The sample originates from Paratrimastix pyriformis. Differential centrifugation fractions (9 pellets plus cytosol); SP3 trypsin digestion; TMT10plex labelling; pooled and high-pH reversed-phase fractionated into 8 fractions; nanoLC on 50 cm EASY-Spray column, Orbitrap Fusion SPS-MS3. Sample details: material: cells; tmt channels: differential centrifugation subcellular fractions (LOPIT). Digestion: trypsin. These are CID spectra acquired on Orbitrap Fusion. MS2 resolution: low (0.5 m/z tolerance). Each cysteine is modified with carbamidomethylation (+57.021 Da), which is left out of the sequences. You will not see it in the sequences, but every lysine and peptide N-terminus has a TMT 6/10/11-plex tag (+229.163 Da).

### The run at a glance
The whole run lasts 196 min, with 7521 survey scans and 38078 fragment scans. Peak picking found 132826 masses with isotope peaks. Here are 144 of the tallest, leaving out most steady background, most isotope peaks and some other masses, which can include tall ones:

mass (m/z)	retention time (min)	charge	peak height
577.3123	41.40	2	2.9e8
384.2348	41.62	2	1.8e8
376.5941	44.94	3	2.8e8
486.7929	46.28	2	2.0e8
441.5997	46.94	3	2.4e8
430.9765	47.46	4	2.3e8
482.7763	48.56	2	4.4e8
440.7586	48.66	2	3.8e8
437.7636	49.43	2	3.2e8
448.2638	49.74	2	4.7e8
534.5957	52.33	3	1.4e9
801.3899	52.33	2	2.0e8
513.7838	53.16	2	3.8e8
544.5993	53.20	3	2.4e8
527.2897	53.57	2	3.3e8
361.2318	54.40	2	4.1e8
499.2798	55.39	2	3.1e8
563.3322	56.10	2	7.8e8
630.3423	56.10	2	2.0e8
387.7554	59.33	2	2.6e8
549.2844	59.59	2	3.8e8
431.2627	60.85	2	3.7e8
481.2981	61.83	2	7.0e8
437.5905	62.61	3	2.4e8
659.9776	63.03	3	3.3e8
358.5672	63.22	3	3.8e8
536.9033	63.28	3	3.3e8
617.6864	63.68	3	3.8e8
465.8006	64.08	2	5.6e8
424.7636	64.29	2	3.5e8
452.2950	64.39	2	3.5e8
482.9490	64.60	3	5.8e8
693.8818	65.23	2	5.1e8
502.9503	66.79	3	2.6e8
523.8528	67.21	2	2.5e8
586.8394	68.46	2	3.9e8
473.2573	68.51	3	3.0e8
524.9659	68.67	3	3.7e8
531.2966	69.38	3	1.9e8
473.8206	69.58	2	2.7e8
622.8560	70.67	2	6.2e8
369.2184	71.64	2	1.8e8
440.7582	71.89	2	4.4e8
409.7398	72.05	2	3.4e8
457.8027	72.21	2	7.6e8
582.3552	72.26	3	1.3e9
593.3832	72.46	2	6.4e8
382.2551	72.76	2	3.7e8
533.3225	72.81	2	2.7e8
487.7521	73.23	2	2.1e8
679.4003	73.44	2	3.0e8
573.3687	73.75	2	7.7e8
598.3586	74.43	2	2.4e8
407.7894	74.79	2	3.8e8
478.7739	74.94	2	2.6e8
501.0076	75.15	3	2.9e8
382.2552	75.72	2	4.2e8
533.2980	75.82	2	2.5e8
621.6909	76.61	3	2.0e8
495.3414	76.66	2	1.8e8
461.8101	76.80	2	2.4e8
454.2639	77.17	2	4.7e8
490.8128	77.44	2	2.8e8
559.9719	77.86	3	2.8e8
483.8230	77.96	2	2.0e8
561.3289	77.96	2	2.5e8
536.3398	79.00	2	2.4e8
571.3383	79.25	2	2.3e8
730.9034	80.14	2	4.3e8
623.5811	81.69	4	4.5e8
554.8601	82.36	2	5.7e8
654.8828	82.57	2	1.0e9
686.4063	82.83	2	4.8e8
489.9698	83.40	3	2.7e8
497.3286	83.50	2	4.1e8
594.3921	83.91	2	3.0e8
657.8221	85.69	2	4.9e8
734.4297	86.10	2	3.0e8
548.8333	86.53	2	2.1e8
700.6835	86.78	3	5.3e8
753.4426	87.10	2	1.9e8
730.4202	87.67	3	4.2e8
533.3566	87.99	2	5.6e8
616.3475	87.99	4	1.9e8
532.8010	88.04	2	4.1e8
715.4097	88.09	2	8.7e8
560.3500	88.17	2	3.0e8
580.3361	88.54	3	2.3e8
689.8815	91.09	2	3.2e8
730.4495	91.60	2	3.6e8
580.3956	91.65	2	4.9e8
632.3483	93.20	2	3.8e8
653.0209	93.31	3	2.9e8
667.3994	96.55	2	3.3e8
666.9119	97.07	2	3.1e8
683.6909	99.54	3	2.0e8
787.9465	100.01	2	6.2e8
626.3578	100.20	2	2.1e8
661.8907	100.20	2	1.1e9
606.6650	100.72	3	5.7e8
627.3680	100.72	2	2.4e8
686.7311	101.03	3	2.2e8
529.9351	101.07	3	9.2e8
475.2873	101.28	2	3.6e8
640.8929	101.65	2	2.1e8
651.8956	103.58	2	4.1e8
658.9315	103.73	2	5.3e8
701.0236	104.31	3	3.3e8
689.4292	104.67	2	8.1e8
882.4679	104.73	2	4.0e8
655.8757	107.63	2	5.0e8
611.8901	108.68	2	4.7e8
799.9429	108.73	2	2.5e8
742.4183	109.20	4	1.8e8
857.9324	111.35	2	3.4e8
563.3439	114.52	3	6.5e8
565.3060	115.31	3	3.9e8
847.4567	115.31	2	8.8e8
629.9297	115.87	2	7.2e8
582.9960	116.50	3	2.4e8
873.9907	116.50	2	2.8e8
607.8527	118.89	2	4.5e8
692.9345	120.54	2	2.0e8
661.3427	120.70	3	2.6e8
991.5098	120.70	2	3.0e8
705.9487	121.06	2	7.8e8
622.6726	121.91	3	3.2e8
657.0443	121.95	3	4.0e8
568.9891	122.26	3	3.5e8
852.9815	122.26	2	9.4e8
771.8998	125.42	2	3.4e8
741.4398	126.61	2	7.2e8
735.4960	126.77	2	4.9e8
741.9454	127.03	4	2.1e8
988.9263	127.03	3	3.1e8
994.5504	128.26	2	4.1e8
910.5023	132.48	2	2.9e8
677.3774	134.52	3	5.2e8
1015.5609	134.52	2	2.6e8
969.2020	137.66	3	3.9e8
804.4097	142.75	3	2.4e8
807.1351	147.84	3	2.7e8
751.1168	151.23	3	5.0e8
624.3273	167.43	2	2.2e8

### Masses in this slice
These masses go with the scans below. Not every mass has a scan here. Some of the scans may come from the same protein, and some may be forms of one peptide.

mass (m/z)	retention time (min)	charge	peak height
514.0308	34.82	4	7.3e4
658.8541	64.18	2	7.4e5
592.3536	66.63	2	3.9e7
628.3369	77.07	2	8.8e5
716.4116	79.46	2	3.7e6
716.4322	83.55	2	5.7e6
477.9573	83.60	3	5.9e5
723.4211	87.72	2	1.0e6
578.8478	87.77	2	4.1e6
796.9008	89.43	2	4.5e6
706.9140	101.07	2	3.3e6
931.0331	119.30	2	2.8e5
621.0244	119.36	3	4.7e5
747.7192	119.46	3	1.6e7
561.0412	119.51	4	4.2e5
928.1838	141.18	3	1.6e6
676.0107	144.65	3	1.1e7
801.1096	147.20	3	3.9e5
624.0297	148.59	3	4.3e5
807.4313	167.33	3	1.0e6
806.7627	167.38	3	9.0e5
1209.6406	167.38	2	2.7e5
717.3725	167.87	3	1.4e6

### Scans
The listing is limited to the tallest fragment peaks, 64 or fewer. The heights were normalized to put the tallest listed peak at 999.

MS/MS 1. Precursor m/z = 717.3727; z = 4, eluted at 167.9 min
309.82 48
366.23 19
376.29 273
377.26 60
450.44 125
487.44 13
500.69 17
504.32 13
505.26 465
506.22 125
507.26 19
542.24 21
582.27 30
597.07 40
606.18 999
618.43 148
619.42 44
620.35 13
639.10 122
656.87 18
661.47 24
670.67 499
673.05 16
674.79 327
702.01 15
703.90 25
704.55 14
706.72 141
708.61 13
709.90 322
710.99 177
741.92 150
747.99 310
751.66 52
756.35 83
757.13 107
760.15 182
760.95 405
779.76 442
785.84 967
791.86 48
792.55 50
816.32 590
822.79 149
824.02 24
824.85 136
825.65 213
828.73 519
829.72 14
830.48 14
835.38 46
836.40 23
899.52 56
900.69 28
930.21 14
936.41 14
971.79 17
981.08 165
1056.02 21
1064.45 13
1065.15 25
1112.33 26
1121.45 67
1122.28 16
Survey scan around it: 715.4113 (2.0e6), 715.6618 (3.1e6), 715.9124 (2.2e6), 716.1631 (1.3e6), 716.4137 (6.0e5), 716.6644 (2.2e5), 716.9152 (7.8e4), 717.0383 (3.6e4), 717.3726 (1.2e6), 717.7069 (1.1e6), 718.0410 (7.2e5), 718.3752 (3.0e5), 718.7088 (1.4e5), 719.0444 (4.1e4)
Shortlist: no peptide assigned

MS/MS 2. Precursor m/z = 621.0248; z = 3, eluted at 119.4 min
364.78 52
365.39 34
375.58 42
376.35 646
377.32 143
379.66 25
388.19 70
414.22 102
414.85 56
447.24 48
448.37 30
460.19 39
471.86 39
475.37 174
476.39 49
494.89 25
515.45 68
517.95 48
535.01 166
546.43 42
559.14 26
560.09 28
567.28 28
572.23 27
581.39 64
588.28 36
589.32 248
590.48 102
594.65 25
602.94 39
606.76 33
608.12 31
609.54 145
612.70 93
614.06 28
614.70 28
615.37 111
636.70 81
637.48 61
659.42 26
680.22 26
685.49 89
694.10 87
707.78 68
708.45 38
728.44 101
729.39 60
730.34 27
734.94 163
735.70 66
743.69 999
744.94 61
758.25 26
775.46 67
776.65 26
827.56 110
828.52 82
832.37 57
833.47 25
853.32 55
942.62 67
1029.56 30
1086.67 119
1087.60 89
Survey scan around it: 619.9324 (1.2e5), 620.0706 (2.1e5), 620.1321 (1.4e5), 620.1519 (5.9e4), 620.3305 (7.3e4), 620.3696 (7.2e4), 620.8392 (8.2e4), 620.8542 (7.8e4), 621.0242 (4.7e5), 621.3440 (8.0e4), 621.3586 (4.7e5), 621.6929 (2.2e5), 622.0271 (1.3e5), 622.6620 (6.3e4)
Shortlist: {"TGNLLVDSGWNVK": "confident"}
Interpreted peaks: 376.35 y1, 377.32 y1 iso1, 414.22 b6²⁺, 475.37 y2, 476.39 y2 iso1, 517.95 y7²⁺, 535.01 b9-H2O²⁺, 567.28 y8²⁺, 589.32 y3, 590.48 y3 iso1, 615.37 b4, 636.70 b10²⁺, 694.10 b11²⁺, 728.44 b5, 729.39 b5 iso1, 743.69 b12²⁺, 775.46 y4, 776.65 y4 iso1, 827.56 b6, 942.62 b7, 1029.56 b8, 1086.67 b9, 1087.60 b9 iso1

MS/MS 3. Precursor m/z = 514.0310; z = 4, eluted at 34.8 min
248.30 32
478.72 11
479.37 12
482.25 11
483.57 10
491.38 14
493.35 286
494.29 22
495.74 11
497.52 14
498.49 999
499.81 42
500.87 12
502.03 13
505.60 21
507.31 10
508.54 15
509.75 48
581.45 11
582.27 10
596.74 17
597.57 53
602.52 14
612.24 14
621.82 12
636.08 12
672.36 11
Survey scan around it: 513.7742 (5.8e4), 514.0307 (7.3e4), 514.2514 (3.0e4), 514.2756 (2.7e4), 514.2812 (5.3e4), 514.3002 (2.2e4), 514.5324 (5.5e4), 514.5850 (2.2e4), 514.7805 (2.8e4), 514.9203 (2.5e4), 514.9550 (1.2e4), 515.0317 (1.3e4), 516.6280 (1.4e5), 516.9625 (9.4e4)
Shortlist: no reliable match

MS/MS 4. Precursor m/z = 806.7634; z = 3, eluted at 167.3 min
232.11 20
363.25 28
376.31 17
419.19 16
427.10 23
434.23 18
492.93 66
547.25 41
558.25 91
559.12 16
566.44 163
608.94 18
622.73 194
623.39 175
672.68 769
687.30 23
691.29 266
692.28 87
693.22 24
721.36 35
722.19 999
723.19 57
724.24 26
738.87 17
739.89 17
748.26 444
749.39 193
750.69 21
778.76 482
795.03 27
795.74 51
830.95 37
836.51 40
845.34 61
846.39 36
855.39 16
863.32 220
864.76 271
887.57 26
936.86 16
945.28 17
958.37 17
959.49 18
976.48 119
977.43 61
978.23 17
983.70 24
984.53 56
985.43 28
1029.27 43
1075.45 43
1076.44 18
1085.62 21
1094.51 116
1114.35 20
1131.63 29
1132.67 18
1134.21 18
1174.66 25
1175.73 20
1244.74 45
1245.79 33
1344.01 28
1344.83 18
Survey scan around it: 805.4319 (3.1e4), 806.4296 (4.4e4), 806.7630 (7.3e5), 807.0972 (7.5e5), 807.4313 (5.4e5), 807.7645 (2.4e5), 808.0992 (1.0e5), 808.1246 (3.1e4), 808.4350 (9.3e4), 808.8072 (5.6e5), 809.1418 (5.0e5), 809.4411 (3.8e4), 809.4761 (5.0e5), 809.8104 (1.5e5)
Shortlist: {"ASGLPSLEFIVVLDGPCAMGR": "confident"}
Interpreted peaks: 232.11 y2, 363.25 y3, 434.23 y4, 558.25 b4, 559.12 b4 iso1, 566.44 b9²⁺, 622.73 b10²⁺, 672.68 b11²⁺, 691.29 y6, 692.28 y6 iso1, 722.19 b12²⁺, 748.26 y7, 749.39 y7 iso1, 778.76 b13²⁺, 845.34 y8-H2O, 863.32 y8, 864.76 b15²⁺, 976.48 y9, 977.43 y9 iso1, 984.53 b8, 985.43 b8 iso1, 1075.45 y10, 1076.44 y10 iso1, 1094.51 b19²⁺, 1131.63 b9, 1132.67 b9 iso1, 1174.66 y11, 1175.73 y11 iso1, 1244.74 b10, 1245.79 b10 iso1

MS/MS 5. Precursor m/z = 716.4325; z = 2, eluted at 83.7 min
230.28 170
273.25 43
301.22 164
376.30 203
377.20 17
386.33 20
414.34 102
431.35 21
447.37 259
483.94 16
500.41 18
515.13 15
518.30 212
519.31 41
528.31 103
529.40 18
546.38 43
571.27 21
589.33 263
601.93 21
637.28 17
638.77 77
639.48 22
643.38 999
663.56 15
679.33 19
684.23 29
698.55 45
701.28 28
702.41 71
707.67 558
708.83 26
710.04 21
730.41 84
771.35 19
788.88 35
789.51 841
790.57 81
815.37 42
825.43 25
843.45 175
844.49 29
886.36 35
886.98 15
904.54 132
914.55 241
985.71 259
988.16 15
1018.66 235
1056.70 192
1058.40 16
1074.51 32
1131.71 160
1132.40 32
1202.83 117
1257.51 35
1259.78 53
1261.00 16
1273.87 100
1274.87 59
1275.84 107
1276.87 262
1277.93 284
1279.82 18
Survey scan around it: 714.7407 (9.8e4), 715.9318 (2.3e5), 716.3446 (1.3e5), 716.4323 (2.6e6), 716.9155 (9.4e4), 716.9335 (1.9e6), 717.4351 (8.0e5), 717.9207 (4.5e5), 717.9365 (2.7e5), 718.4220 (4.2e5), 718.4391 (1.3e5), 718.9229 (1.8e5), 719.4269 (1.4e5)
Shortlist: {"ALNDSLAAAK": "confident"}
Interpreted peaks: 273.25 a1, 301.22 b1, 376.30 y1, 377.20 y1 iso1, 386.33 a2, 414.34 b2, 447.37 y2, 518.30 y3, 519.31 y3 iso1, 528.31 b3, 529.40 b3 iso1, 589.33 y4, 643.38 b4, 707.67 prec-H2O²⁺, 730.41 b5, 789.51 y6, 790.57 y6 iso1, 825.43 b6-H2O, 843.45 b6, 844.49 b6 iso1, 904.54 y7, 914.55 b7, 985.71 b8, 1018.66 y8, 1056.70 b9, 1131.71 y9

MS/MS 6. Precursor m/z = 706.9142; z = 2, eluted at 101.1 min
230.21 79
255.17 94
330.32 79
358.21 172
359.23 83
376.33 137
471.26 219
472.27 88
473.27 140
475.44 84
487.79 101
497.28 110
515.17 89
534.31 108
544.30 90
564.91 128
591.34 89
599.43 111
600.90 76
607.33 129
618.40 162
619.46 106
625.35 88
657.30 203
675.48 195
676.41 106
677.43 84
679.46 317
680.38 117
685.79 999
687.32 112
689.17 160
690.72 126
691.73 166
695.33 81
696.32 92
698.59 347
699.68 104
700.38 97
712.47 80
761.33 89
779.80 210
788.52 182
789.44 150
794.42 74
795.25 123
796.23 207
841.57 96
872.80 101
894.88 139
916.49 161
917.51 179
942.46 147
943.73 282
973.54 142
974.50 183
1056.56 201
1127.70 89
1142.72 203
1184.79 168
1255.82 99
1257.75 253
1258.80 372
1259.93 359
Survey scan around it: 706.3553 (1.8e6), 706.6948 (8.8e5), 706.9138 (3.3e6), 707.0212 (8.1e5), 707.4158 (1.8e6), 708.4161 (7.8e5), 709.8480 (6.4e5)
Shortlist: {"GALFGIQGPAPR": "confident"}
Interpreted peaks: 255.17 y2-NH3, 330.32 a2, 358.21 b2, 471.26 b3, 472.27 b3 iso1, 497.28 y5, 618.40 b4, 625.35 y6, 657.30 b5-H2O, 675.48 b5, 676.41 b5 iso1, 788.52 b6, 916.49 b7, 942.46 y9, 973.54 b8

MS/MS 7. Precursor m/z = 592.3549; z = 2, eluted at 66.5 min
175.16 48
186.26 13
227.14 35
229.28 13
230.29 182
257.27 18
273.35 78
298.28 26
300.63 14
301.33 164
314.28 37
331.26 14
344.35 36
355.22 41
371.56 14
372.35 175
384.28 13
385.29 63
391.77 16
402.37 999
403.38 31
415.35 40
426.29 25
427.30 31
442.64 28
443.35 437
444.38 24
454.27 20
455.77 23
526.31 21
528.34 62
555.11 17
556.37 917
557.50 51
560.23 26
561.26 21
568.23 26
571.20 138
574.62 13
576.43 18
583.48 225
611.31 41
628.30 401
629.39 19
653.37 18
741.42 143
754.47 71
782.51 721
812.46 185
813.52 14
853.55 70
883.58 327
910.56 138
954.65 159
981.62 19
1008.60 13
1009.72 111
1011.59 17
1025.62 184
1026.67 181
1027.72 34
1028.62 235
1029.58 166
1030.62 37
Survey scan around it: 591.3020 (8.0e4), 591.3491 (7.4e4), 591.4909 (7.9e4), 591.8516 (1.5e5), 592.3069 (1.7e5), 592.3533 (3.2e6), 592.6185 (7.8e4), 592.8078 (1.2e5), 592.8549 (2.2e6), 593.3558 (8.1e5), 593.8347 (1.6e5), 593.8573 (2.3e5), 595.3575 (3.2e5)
Shortlist: {"AAAIPEAGVR": "confident"}
Interpreted peaks: 175.16 y1, 273.35 a1, 301.33 b1, 314.28 y3-NH3, 331.26 y3, 344.35 a2, 372.35 b2, 385.29 y4-NH3, 402.37 y4, 403.38 y4 iso1, 415.35 a3, 443.35 b3, 444.38 b3 iso1, 528.34 a4, 556.37 b4, 557.50 b4 iso1, 583.48 prec-H2O²⁺, 611.31 y6-NH3, 628.30 y6, 629.39 y6 iso1, 741.42 y7, 754.47 a6, 782.51 b6, 812.46 y8, 813.52 y8 iso1, 853.55 b7, 883.58 y9, 910.56 b8, 1009.72 b9

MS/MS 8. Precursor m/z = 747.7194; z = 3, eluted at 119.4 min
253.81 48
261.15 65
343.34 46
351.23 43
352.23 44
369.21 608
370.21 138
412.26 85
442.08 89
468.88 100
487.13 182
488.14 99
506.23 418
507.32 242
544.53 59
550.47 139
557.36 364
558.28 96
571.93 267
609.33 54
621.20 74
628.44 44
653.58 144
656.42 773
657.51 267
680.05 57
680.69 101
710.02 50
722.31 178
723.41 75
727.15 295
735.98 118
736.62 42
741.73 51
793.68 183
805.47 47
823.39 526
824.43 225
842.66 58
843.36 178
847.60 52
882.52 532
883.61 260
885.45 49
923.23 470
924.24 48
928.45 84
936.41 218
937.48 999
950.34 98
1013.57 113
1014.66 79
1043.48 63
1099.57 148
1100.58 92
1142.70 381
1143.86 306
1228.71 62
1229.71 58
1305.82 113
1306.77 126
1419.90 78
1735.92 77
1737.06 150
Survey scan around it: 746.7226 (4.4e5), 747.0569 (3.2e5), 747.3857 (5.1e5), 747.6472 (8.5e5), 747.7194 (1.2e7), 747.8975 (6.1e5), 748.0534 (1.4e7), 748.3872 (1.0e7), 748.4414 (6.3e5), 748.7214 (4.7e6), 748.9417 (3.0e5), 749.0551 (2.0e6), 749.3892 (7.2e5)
Shortlist: {"LVDVPEMEYLTTDHPPR": "confident"}
Interpreted peaks: 253.81 y4²⁺, 343.34 b1, 351.23 y3-H2O, 352.23 y3-NH3, 369.21 y3, 370.21 y3 iso1, 412.26 y7²⁺, 468.88 y8²⁺, 506.23 y4, 550.47 y9²⁺, 557.36 b3, 558.28 b3 iso1, 571.93 b8²⁺, 621.20 y5, 628.44 a4, 653.58 b9²⁺, 656.42 b4, 657.51 b4 iso1, 680.69 y11²⁺, 710.02 b10²⁺, 722.31 y6, 723.41 y6 iso1, 735.98 y12-H2O²⁺, 741.73 prec-H2O³⁺, 793.68 y13²⁺, 805.47 y7-H2O, 823.39 y7, 824.43 y7 iso1, 843.36 y14²⁺, 882.52 b6, 883.61 b6 iso1, 928.45 b14-H2O²⁺ or b14-NH3²⁺, 936.41 y8, 950.34 y16²⁺, 1013.57 b7, 1014.66 b7 iso1, 1099.57 y9, 1100.58 y9 iso1, 1142.70 b8, 1143.86 b8 iso1, 1228.71 y10, 1229.71 y10 iso1, 1735.92 b13

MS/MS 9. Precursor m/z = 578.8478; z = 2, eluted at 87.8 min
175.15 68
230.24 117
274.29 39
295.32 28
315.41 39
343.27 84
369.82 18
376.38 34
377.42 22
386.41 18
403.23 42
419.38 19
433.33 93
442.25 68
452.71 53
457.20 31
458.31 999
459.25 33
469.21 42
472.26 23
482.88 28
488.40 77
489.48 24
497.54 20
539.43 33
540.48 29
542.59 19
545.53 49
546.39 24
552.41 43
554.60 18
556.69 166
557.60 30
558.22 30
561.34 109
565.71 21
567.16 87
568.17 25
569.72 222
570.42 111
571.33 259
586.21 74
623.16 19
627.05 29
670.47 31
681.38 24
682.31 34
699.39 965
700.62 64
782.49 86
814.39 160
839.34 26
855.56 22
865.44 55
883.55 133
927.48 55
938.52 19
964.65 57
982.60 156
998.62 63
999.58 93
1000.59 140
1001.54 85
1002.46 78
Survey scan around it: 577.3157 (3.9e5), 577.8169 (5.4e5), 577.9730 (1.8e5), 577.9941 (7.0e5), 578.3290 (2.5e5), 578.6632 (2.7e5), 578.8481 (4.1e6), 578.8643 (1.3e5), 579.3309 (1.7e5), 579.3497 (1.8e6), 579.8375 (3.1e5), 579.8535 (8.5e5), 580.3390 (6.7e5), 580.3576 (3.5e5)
Shortlist: {"LDLPNTVR": "confident"}
Interpreted peaks: 175.15 y1, 274.29 y2, 315.41 a1, 343.27 b1, 458.31 b2, 459.25 b2 iso1, 472.26 y4-NH3, 569.72 prec-H2O²⁺, 571.33 b3, 681.38 y6-H2O, 682.31 y6-NH3, 699.39 y6, 782.49 b5, 814.39 y7, 855.56 a6, 865.44 b6-H2O, 883.55 b6, 964.65 b7-H2O, 982.60 b7

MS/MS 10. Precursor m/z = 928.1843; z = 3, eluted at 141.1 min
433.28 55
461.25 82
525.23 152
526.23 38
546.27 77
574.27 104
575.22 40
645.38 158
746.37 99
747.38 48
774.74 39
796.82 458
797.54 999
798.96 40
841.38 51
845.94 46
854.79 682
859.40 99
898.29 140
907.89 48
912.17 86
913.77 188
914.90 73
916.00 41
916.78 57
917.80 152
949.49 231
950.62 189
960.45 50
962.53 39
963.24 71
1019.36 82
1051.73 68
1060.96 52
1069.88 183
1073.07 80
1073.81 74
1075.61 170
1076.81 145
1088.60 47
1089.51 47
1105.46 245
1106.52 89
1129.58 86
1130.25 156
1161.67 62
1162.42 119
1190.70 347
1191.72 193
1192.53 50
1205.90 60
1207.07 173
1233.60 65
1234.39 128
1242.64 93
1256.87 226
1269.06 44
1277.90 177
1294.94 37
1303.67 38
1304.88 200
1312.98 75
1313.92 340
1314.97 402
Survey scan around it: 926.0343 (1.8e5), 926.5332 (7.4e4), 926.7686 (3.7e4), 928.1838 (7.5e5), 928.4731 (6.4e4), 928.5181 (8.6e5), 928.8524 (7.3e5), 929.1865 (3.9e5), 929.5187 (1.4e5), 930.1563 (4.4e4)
Shortlist: {"SGSIATLTDDLCTLRPTIIPGVPR": "confident"}
Interpreted peaks: 433.28 a3, 461.25 b3, 525.23 y5, 526.23 y5 iso1, 546.27 a4, 574.27 b4, 575.22 b4 iso1, 645.38 b5, 746.37 b6, 747.38 b6 iso1, 796.82 y14²⁺, 841.38 b7-H2O, 854.79 y15²⁺, 859.40 b7, 912.17 y16²⁺, 917.80 b15²⁺, 949.49 y9, 960.45 b8, 962.53 y17²⁺, 1019.36 y18²⁺, 1069.88 y19²⁺, 1073.07 b18²⁺, 1075.61 b9, 1088.60 y10-NH3, 1105.46 y10 or y20²⁺, 1129.58 b19²⁺, 1161.67 y21²⁺, 1190.70 b10, 1191.72 b10 iso1, 1207.07 b21²⁺, 1233.60 y23²⁺, 1303.67 b11, 1304.88 b23²⁺

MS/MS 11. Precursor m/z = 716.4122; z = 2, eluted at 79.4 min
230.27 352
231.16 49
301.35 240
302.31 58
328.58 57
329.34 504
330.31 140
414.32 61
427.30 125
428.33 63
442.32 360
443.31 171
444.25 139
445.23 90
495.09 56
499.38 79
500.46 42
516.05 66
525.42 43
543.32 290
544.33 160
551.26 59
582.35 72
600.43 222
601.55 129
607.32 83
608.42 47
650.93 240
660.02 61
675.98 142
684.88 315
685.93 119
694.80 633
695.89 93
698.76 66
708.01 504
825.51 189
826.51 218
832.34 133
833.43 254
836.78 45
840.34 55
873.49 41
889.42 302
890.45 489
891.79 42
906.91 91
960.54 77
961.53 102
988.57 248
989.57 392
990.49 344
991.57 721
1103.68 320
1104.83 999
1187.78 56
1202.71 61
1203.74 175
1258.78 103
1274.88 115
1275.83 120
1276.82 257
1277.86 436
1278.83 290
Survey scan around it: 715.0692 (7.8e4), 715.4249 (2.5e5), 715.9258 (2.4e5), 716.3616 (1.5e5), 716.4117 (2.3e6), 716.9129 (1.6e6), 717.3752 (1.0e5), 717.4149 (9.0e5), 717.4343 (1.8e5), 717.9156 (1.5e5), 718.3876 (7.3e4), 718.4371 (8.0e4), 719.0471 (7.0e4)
Shortlist: {"VLTGPQYPTAR": "confident"}
Interpreted peaks: 301.35 a1, 329.34 b1, 414.32 a2, 427.30 y4-NH3, 442.32 b2, 444.25 y4, 525.42 b3-H2O, 543.32 b3, 582.35 b4-H2O, 600.43 b4, 607.32 y5, 825.51 b6, 832.34 y7, 889.42 y8, 960.54 a7, 988.57 b7, 990.49 y9, 1103.68 y10

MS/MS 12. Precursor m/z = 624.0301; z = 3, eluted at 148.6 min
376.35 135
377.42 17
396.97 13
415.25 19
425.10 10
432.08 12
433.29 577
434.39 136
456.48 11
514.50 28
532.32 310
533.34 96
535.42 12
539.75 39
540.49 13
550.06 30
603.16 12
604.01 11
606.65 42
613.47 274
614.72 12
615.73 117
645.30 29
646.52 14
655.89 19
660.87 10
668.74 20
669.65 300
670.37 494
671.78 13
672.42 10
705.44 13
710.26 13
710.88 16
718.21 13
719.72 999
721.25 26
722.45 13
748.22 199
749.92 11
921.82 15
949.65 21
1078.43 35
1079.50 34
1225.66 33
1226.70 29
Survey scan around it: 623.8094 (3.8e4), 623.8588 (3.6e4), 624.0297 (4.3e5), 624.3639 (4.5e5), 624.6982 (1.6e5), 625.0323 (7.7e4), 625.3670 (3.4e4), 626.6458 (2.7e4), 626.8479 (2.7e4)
Shortlist: {"LISSDGFEFIVGK": "confident"}
Interpreted peaks: 376.35 y1, 377.42 y1 iso1, 433.29 y2, 434.39 y2 iso1, 514.50 y3-H2O, 532.32 y3, 533.34 y3 iso1, 539.75 b8²⁺, 613.47 b9²⁺, 645.30 y4, 669.65 b10²⁺, 719.72 b11²⁺, 748.22 b12²⁺, 949.65 b7, 1078.43 b8, 1225.66 b9, 1226.70 b9 iso1

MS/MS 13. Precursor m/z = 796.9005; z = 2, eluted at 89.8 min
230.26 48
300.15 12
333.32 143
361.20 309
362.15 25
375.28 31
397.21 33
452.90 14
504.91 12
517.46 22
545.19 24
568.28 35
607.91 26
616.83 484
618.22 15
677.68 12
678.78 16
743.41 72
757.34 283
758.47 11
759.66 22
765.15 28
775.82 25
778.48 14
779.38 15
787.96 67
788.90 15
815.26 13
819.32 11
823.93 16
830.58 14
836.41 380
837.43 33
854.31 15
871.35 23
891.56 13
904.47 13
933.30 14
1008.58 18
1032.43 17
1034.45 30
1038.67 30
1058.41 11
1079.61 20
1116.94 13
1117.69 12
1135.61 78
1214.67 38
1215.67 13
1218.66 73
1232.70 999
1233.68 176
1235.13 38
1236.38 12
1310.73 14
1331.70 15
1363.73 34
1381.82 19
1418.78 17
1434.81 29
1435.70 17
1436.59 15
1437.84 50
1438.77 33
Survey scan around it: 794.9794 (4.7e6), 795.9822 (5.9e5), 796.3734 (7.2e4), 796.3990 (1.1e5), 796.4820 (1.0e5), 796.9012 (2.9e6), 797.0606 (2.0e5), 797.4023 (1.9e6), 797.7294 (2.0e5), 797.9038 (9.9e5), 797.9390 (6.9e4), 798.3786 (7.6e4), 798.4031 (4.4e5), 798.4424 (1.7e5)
Shortlist: {"MPPSDFQGEISR": "confident"}
Interpreted peaks: 333.32 a1, 361.20 b1, 362.15 b1 iso1, 375.28 y3, 568.28 y10²⁺, 607.91 y11-H2O²⁺, 616.83 y11²⁺, 757.34 b5, 758.47 b5 iso1, 787.96 prec-H2O²⁺, 836.41 y7, 837.43 y7 iso1, 1038.67 y9, 1135.61 y10, 1214.67 y11-H2O, 1218.66 b9, 1232.70 y11, 1233.68 y11 iso1

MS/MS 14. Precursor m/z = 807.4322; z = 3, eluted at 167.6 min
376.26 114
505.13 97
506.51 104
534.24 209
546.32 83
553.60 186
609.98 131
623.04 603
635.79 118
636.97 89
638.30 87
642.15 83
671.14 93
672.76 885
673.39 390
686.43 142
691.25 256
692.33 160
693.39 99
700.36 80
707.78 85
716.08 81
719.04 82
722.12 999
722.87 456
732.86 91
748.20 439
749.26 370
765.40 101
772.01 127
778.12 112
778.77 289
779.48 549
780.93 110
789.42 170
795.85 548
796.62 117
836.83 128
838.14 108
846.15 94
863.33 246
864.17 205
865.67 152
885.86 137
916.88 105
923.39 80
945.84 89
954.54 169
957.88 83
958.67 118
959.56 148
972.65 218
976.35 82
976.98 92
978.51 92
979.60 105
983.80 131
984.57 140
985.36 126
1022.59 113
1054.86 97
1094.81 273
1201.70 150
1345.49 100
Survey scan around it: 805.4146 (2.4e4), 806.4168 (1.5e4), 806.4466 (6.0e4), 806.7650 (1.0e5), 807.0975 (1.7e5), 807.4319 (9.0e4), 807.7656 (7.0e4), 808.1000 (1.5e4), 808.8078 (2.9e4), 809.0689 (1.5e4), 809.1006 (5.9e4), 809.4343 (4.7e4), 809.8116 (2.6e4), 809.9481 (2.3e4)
Shortlist: {"ASGLPSLEFIVVLDGPCAMGR isolated at M+2": "probable"}
Interpreted peaks: 623.04 b10²⁺, 672.76 b11²⁺, 673.39 y6-H2O, 691.25 y6, 722.12 b12²⁺, 748.20 y7, 778.77 b13²⁺, 863.33 y8, 976.35 y9, 984.57 b8

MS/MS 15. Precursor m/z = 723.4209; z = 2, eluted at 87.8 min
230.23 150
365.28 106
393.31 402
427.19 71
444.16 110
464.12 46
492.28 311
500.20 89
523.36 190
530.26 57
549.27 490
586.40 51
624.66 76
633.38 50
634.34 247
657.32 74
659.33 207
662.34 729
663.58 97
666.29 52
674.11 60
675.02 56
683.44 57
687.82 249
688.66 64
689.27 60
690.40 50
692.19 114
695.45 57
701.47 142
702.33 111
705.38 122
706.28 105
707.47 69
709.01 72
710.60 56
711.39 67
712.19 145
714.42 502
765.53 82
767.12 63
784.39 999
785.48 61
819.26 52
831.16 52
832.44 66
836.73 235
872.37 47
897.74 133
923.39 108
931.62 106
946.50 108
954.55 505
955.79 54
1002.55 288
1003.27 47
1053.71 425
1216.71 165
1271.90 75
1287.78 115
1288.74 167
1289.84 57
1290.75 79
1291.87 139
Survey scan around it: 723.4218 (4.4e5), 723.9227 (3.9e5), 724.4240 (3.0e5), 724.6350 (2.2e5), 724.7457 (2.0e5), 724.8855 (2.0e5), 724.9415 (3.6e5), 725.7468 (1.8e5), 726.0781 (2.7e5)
Shortlist: {"YVGIPTAAPATR": "confident"}
Interpreted peaks: 365.28 a1, 393.31 b1, 427.19 y4-NH3, 444.16 y4, 492.28 b2, 549.27 b3, 586.40 y6, 634.34 a4, 662.34 b4, 714.42 prec-H2O²⁺, 784.39 y8, 785.48 y8 iso1, 832.44 a6, 897.74 y9, 931.62 b7, 954.55 y10, 1002.55 b8, 1053.71 y11, 1271.90 b11

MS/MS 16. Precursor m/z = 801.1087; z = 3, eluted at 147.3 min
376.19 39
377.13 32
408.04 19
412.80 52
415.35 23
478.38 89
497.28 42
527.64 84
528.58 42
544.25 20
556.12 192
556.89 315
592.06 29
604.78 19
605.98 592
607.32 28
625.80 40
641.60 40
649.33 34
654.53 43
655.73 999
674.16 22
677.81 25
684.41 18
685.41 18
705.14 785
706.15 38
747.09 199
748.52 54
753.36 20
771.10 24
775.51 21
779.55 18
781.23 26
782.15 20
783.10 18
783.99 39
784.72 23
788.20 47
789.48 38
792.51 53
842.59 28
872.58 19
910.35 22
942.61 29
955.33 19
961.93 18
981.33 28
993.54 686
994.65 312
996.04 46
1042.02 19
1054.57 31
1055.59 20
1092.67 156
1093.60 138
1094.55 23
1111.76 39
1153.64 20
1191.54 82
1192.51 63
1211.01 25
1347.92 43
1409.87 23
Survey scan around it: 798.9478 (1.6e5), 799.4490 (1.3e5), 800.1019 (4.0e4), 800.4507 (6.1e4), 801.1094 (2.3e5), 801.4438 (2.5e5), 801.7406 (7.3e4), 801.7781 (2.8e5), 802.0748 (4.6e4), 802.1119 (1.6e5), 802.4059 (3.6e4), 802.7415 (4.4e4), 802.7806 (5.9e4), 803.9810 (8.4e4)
Shortlist: {"GQPTASALVGVVVPDYCGLLR": "confident"}
Interpreted peaks: 415.35 b2, 478.38 b8²⁺, 497.28 y8²⁺, 556.12 b10²⁺, 605.98 b11²⁺, 655.73 b12²⁺, 705.14 b13²⁺, 842.59 b7, 993.54 y8, 994.65 y8 iso1, 1054.57 b9, 1055.59 b9 iso1, 1092.67 y9, 1111.76 b10, 1191.54 y10, 1192.51 y10 iso1, 1347.92 y12

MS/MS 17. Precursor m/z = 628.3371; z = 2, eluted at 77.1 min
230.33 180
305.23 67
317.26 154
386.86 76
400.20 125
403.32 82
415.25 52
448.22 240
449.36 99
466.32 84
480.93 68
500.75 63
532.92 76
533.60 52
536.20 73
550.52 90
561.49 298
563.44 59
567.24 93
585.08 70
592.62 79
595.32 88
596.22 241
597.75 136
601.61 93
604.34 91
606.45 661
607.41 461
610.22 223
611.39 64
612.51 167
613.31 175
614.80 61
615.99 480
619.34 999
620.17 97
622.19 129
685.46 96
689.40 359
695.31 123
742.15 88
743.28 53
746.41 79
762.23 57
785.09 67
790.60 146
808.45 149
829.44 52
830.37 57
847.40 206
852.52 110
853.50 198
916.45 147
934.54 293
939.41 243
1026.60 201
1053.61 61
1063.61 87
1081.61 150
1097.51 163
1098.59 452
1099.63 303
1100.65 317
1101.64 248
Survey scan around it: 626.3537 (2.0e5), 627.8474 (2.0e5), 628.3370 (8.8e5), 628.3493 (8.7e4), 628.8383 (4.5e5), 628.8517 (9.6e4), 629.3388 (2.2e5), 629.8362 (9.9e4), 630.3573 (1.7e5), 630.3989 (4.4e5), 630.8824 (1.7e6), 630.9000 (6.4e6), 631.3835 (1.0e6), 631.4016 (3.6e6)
Shortlist: {"SMLQTGSFR": "confident"}
Interpreted peaks: 305.23 y2-NH3, 317.26 b1, 448.22 b2, 449.36 b2 iso1, 466.32 y4, 561.49 b3, 567.24 y5, 619.34 prec-H2O²⁺, 689.40 b4, 695.31 y6, 790.60 b5, 808.45 y7, 829.44 b6-H2O, 830.37 b6-NH3, 847.40 b6, 916.45 b7-H2O, 934.54 b7, 939.41 y8, 1053.61 a8, 1063.61 b8-H2O, 1081.61 b8

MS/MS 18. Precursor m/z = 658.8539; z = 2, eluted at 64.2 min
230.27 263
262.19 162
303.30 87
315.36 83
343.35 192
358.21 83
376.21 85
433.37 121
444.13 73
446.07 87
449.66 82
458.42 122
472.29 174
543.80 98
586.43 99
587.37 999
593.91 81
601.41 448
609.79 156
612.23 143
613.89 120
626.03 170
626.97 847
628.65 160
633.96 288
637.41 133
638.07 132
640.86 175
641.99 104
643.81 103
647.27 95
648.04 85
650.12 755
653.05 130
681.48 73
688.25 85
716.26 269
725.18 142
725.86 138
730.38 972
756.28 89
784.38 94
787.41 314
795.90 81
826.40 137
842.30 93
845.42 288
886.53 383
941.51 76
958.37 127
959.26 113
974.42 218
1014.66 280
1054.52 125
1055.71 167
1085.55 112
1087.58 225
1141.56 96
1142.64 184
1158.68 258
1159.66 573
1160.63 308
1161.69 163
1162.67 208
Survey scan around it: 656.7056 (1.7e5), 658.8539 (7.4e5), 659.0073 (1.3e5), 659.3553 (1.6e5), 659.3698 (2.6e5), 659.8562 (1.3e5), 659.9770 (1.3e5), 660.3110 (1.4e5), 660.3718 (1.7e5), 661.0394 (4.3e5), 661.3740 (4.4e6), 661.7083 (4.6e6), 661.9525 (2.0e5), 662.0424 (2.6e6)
Shortlist: {"LEDEAVQAGR": "confident"}
Interpreted peaks: 303.30 y3, 315.36 a1, 343.35 b1, 444.13 a2, 472.29 b2, 587.37 b3, 601.41 y6, 650.12 prec-H2O²⁺, 716.26 b4, 730.38 y7, 787.41 b5, 845.42 y8, 886.53 b6, 974.42 y9, 1014.66 b7, 1085.55 b8, 1142.64 b9

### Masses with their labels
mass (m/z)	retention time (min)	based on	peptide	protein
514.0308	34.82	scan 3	not assigned	-
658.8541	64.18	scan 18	LEDEAVQAGR	Long chain acyl-CoA synthetase 7 (A0ABQ8UMS4)
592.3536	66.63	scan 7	AAAIPEAGVR	Long chain acyl-CoA synthetase 7 (A0ABQ8UMS4)
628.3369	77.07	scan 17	SMLQTGSFR	Elongin-C (A0ABQ8UKQ6)
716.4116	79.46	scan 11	VLTGPQYPTAR	Exosome complex exonuclease RRP44 (A0ABQ8ULG3)
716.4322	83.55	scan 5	ALNDSLAAAK	Exosome complex exonuclease RRP44 (A0ABQ8ULG3)
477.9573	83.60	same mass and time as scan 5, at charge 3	ALNDSLAAAK	Exosome complex exonuclease RRP44 (A0ABQ8ULG3)
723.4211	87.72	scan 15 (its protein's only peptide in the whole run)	YVGIPTAAPATR	Uncharacterized protein (A0ABQ8UEF0) (rests on one peptide)
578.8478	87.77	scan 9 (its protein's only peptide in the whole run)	LDLPNTVR	Nedd8 conjugating enzyme (A0ABQ8UCY5) (rests on one peptide)
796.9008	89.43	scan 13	MPPSDFQGEISR	Long chain acyl-CoA synthetase 7 (A0ABQ8UMS4)
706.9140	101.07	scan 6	GALFGIQGPAPR	Exosome complex exonuclease RRP44 (A0ABQ8ULG3)
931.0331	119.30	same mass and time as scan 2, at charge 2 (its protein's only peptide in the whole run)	TGNLLVDSGWNVK	Serine/threonine protein kinase (A0ABQ8U359) (rests on one peptide)
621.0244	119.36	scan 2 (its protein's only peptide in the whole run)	TGNLLVDSGWNVK	Serine/threonine protein kinase (A0ABQ8U359) (rests on one peptide)
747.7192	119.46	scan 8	LVDVPEMEYLTTDHPPR	Long chain acyl-CoA synthetase 7 (A0ABQ8UMS4)
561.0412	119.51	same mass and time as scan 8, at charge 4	LVDVPEMEYLTTDHPPR	Long chain acyl-CoA synthetase 7 (A0ABQ8UMS4)
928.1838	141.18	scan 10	SGSIATLTDDLCTLRPTIIPGVPR	Long chain acyl-CoA synthetase 7 (A0ABQ8UMS4)
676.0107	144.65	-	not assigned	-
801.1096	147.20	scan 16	GQPTASALVGVVVPDYCGLLR	Long chain acyl-CoA synthetase 7 (A0ABQ8UMS4)
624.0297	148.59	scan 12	LISSDGFEFIVGK	Elongin-C (A0ABQ8UKQ6)
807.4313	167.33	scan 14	ASGLPSLEFIVVLDGPCAMGR isolated at M+2	Long chain acyl-CoA synthetase 7 (A0ABQ8UMS4)
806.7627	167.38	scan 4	ASGLPSLEFIVVLDGPCAMGR	Long chain acyl-CoA synthetase 7 (A0ABQ8UMS4)
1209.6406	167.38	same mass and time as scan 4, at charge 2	ASGLPSLEFIVVLDGPCAMGR	Long chain acyl-CoA synthetase 7 (A0ABQ8UMS4)
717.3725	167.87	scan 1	not assigned	-

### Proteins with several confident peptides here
- Scans 4, 7, 8, 10, 13, 14, 16 and 18: 7 peptides of Long chain acyl-CoA synthetase 7 (PAPYR_3530, A0ABQ8UMS4). These scans cover residues 168-188, 293-316, 482-498, 586-606, 627-638, 661-670 and 1341-1350 of its 1766 residues.
- Scans 5, 6 and 11: 3 peptides of Exosome complex exonuclease RRP44 (PAPYR_4419, A0ABQ8ULG3). These scans cover residues 170-181, 820-829 and 1056-1066 of its 1204 residues.
- Scans 12 and 17: 2 peptides of Elongin-C (PAPYR_4188, A0ABQ8UKQ6). These scans cover residues 19-31 and 42-50 of its 113 residues.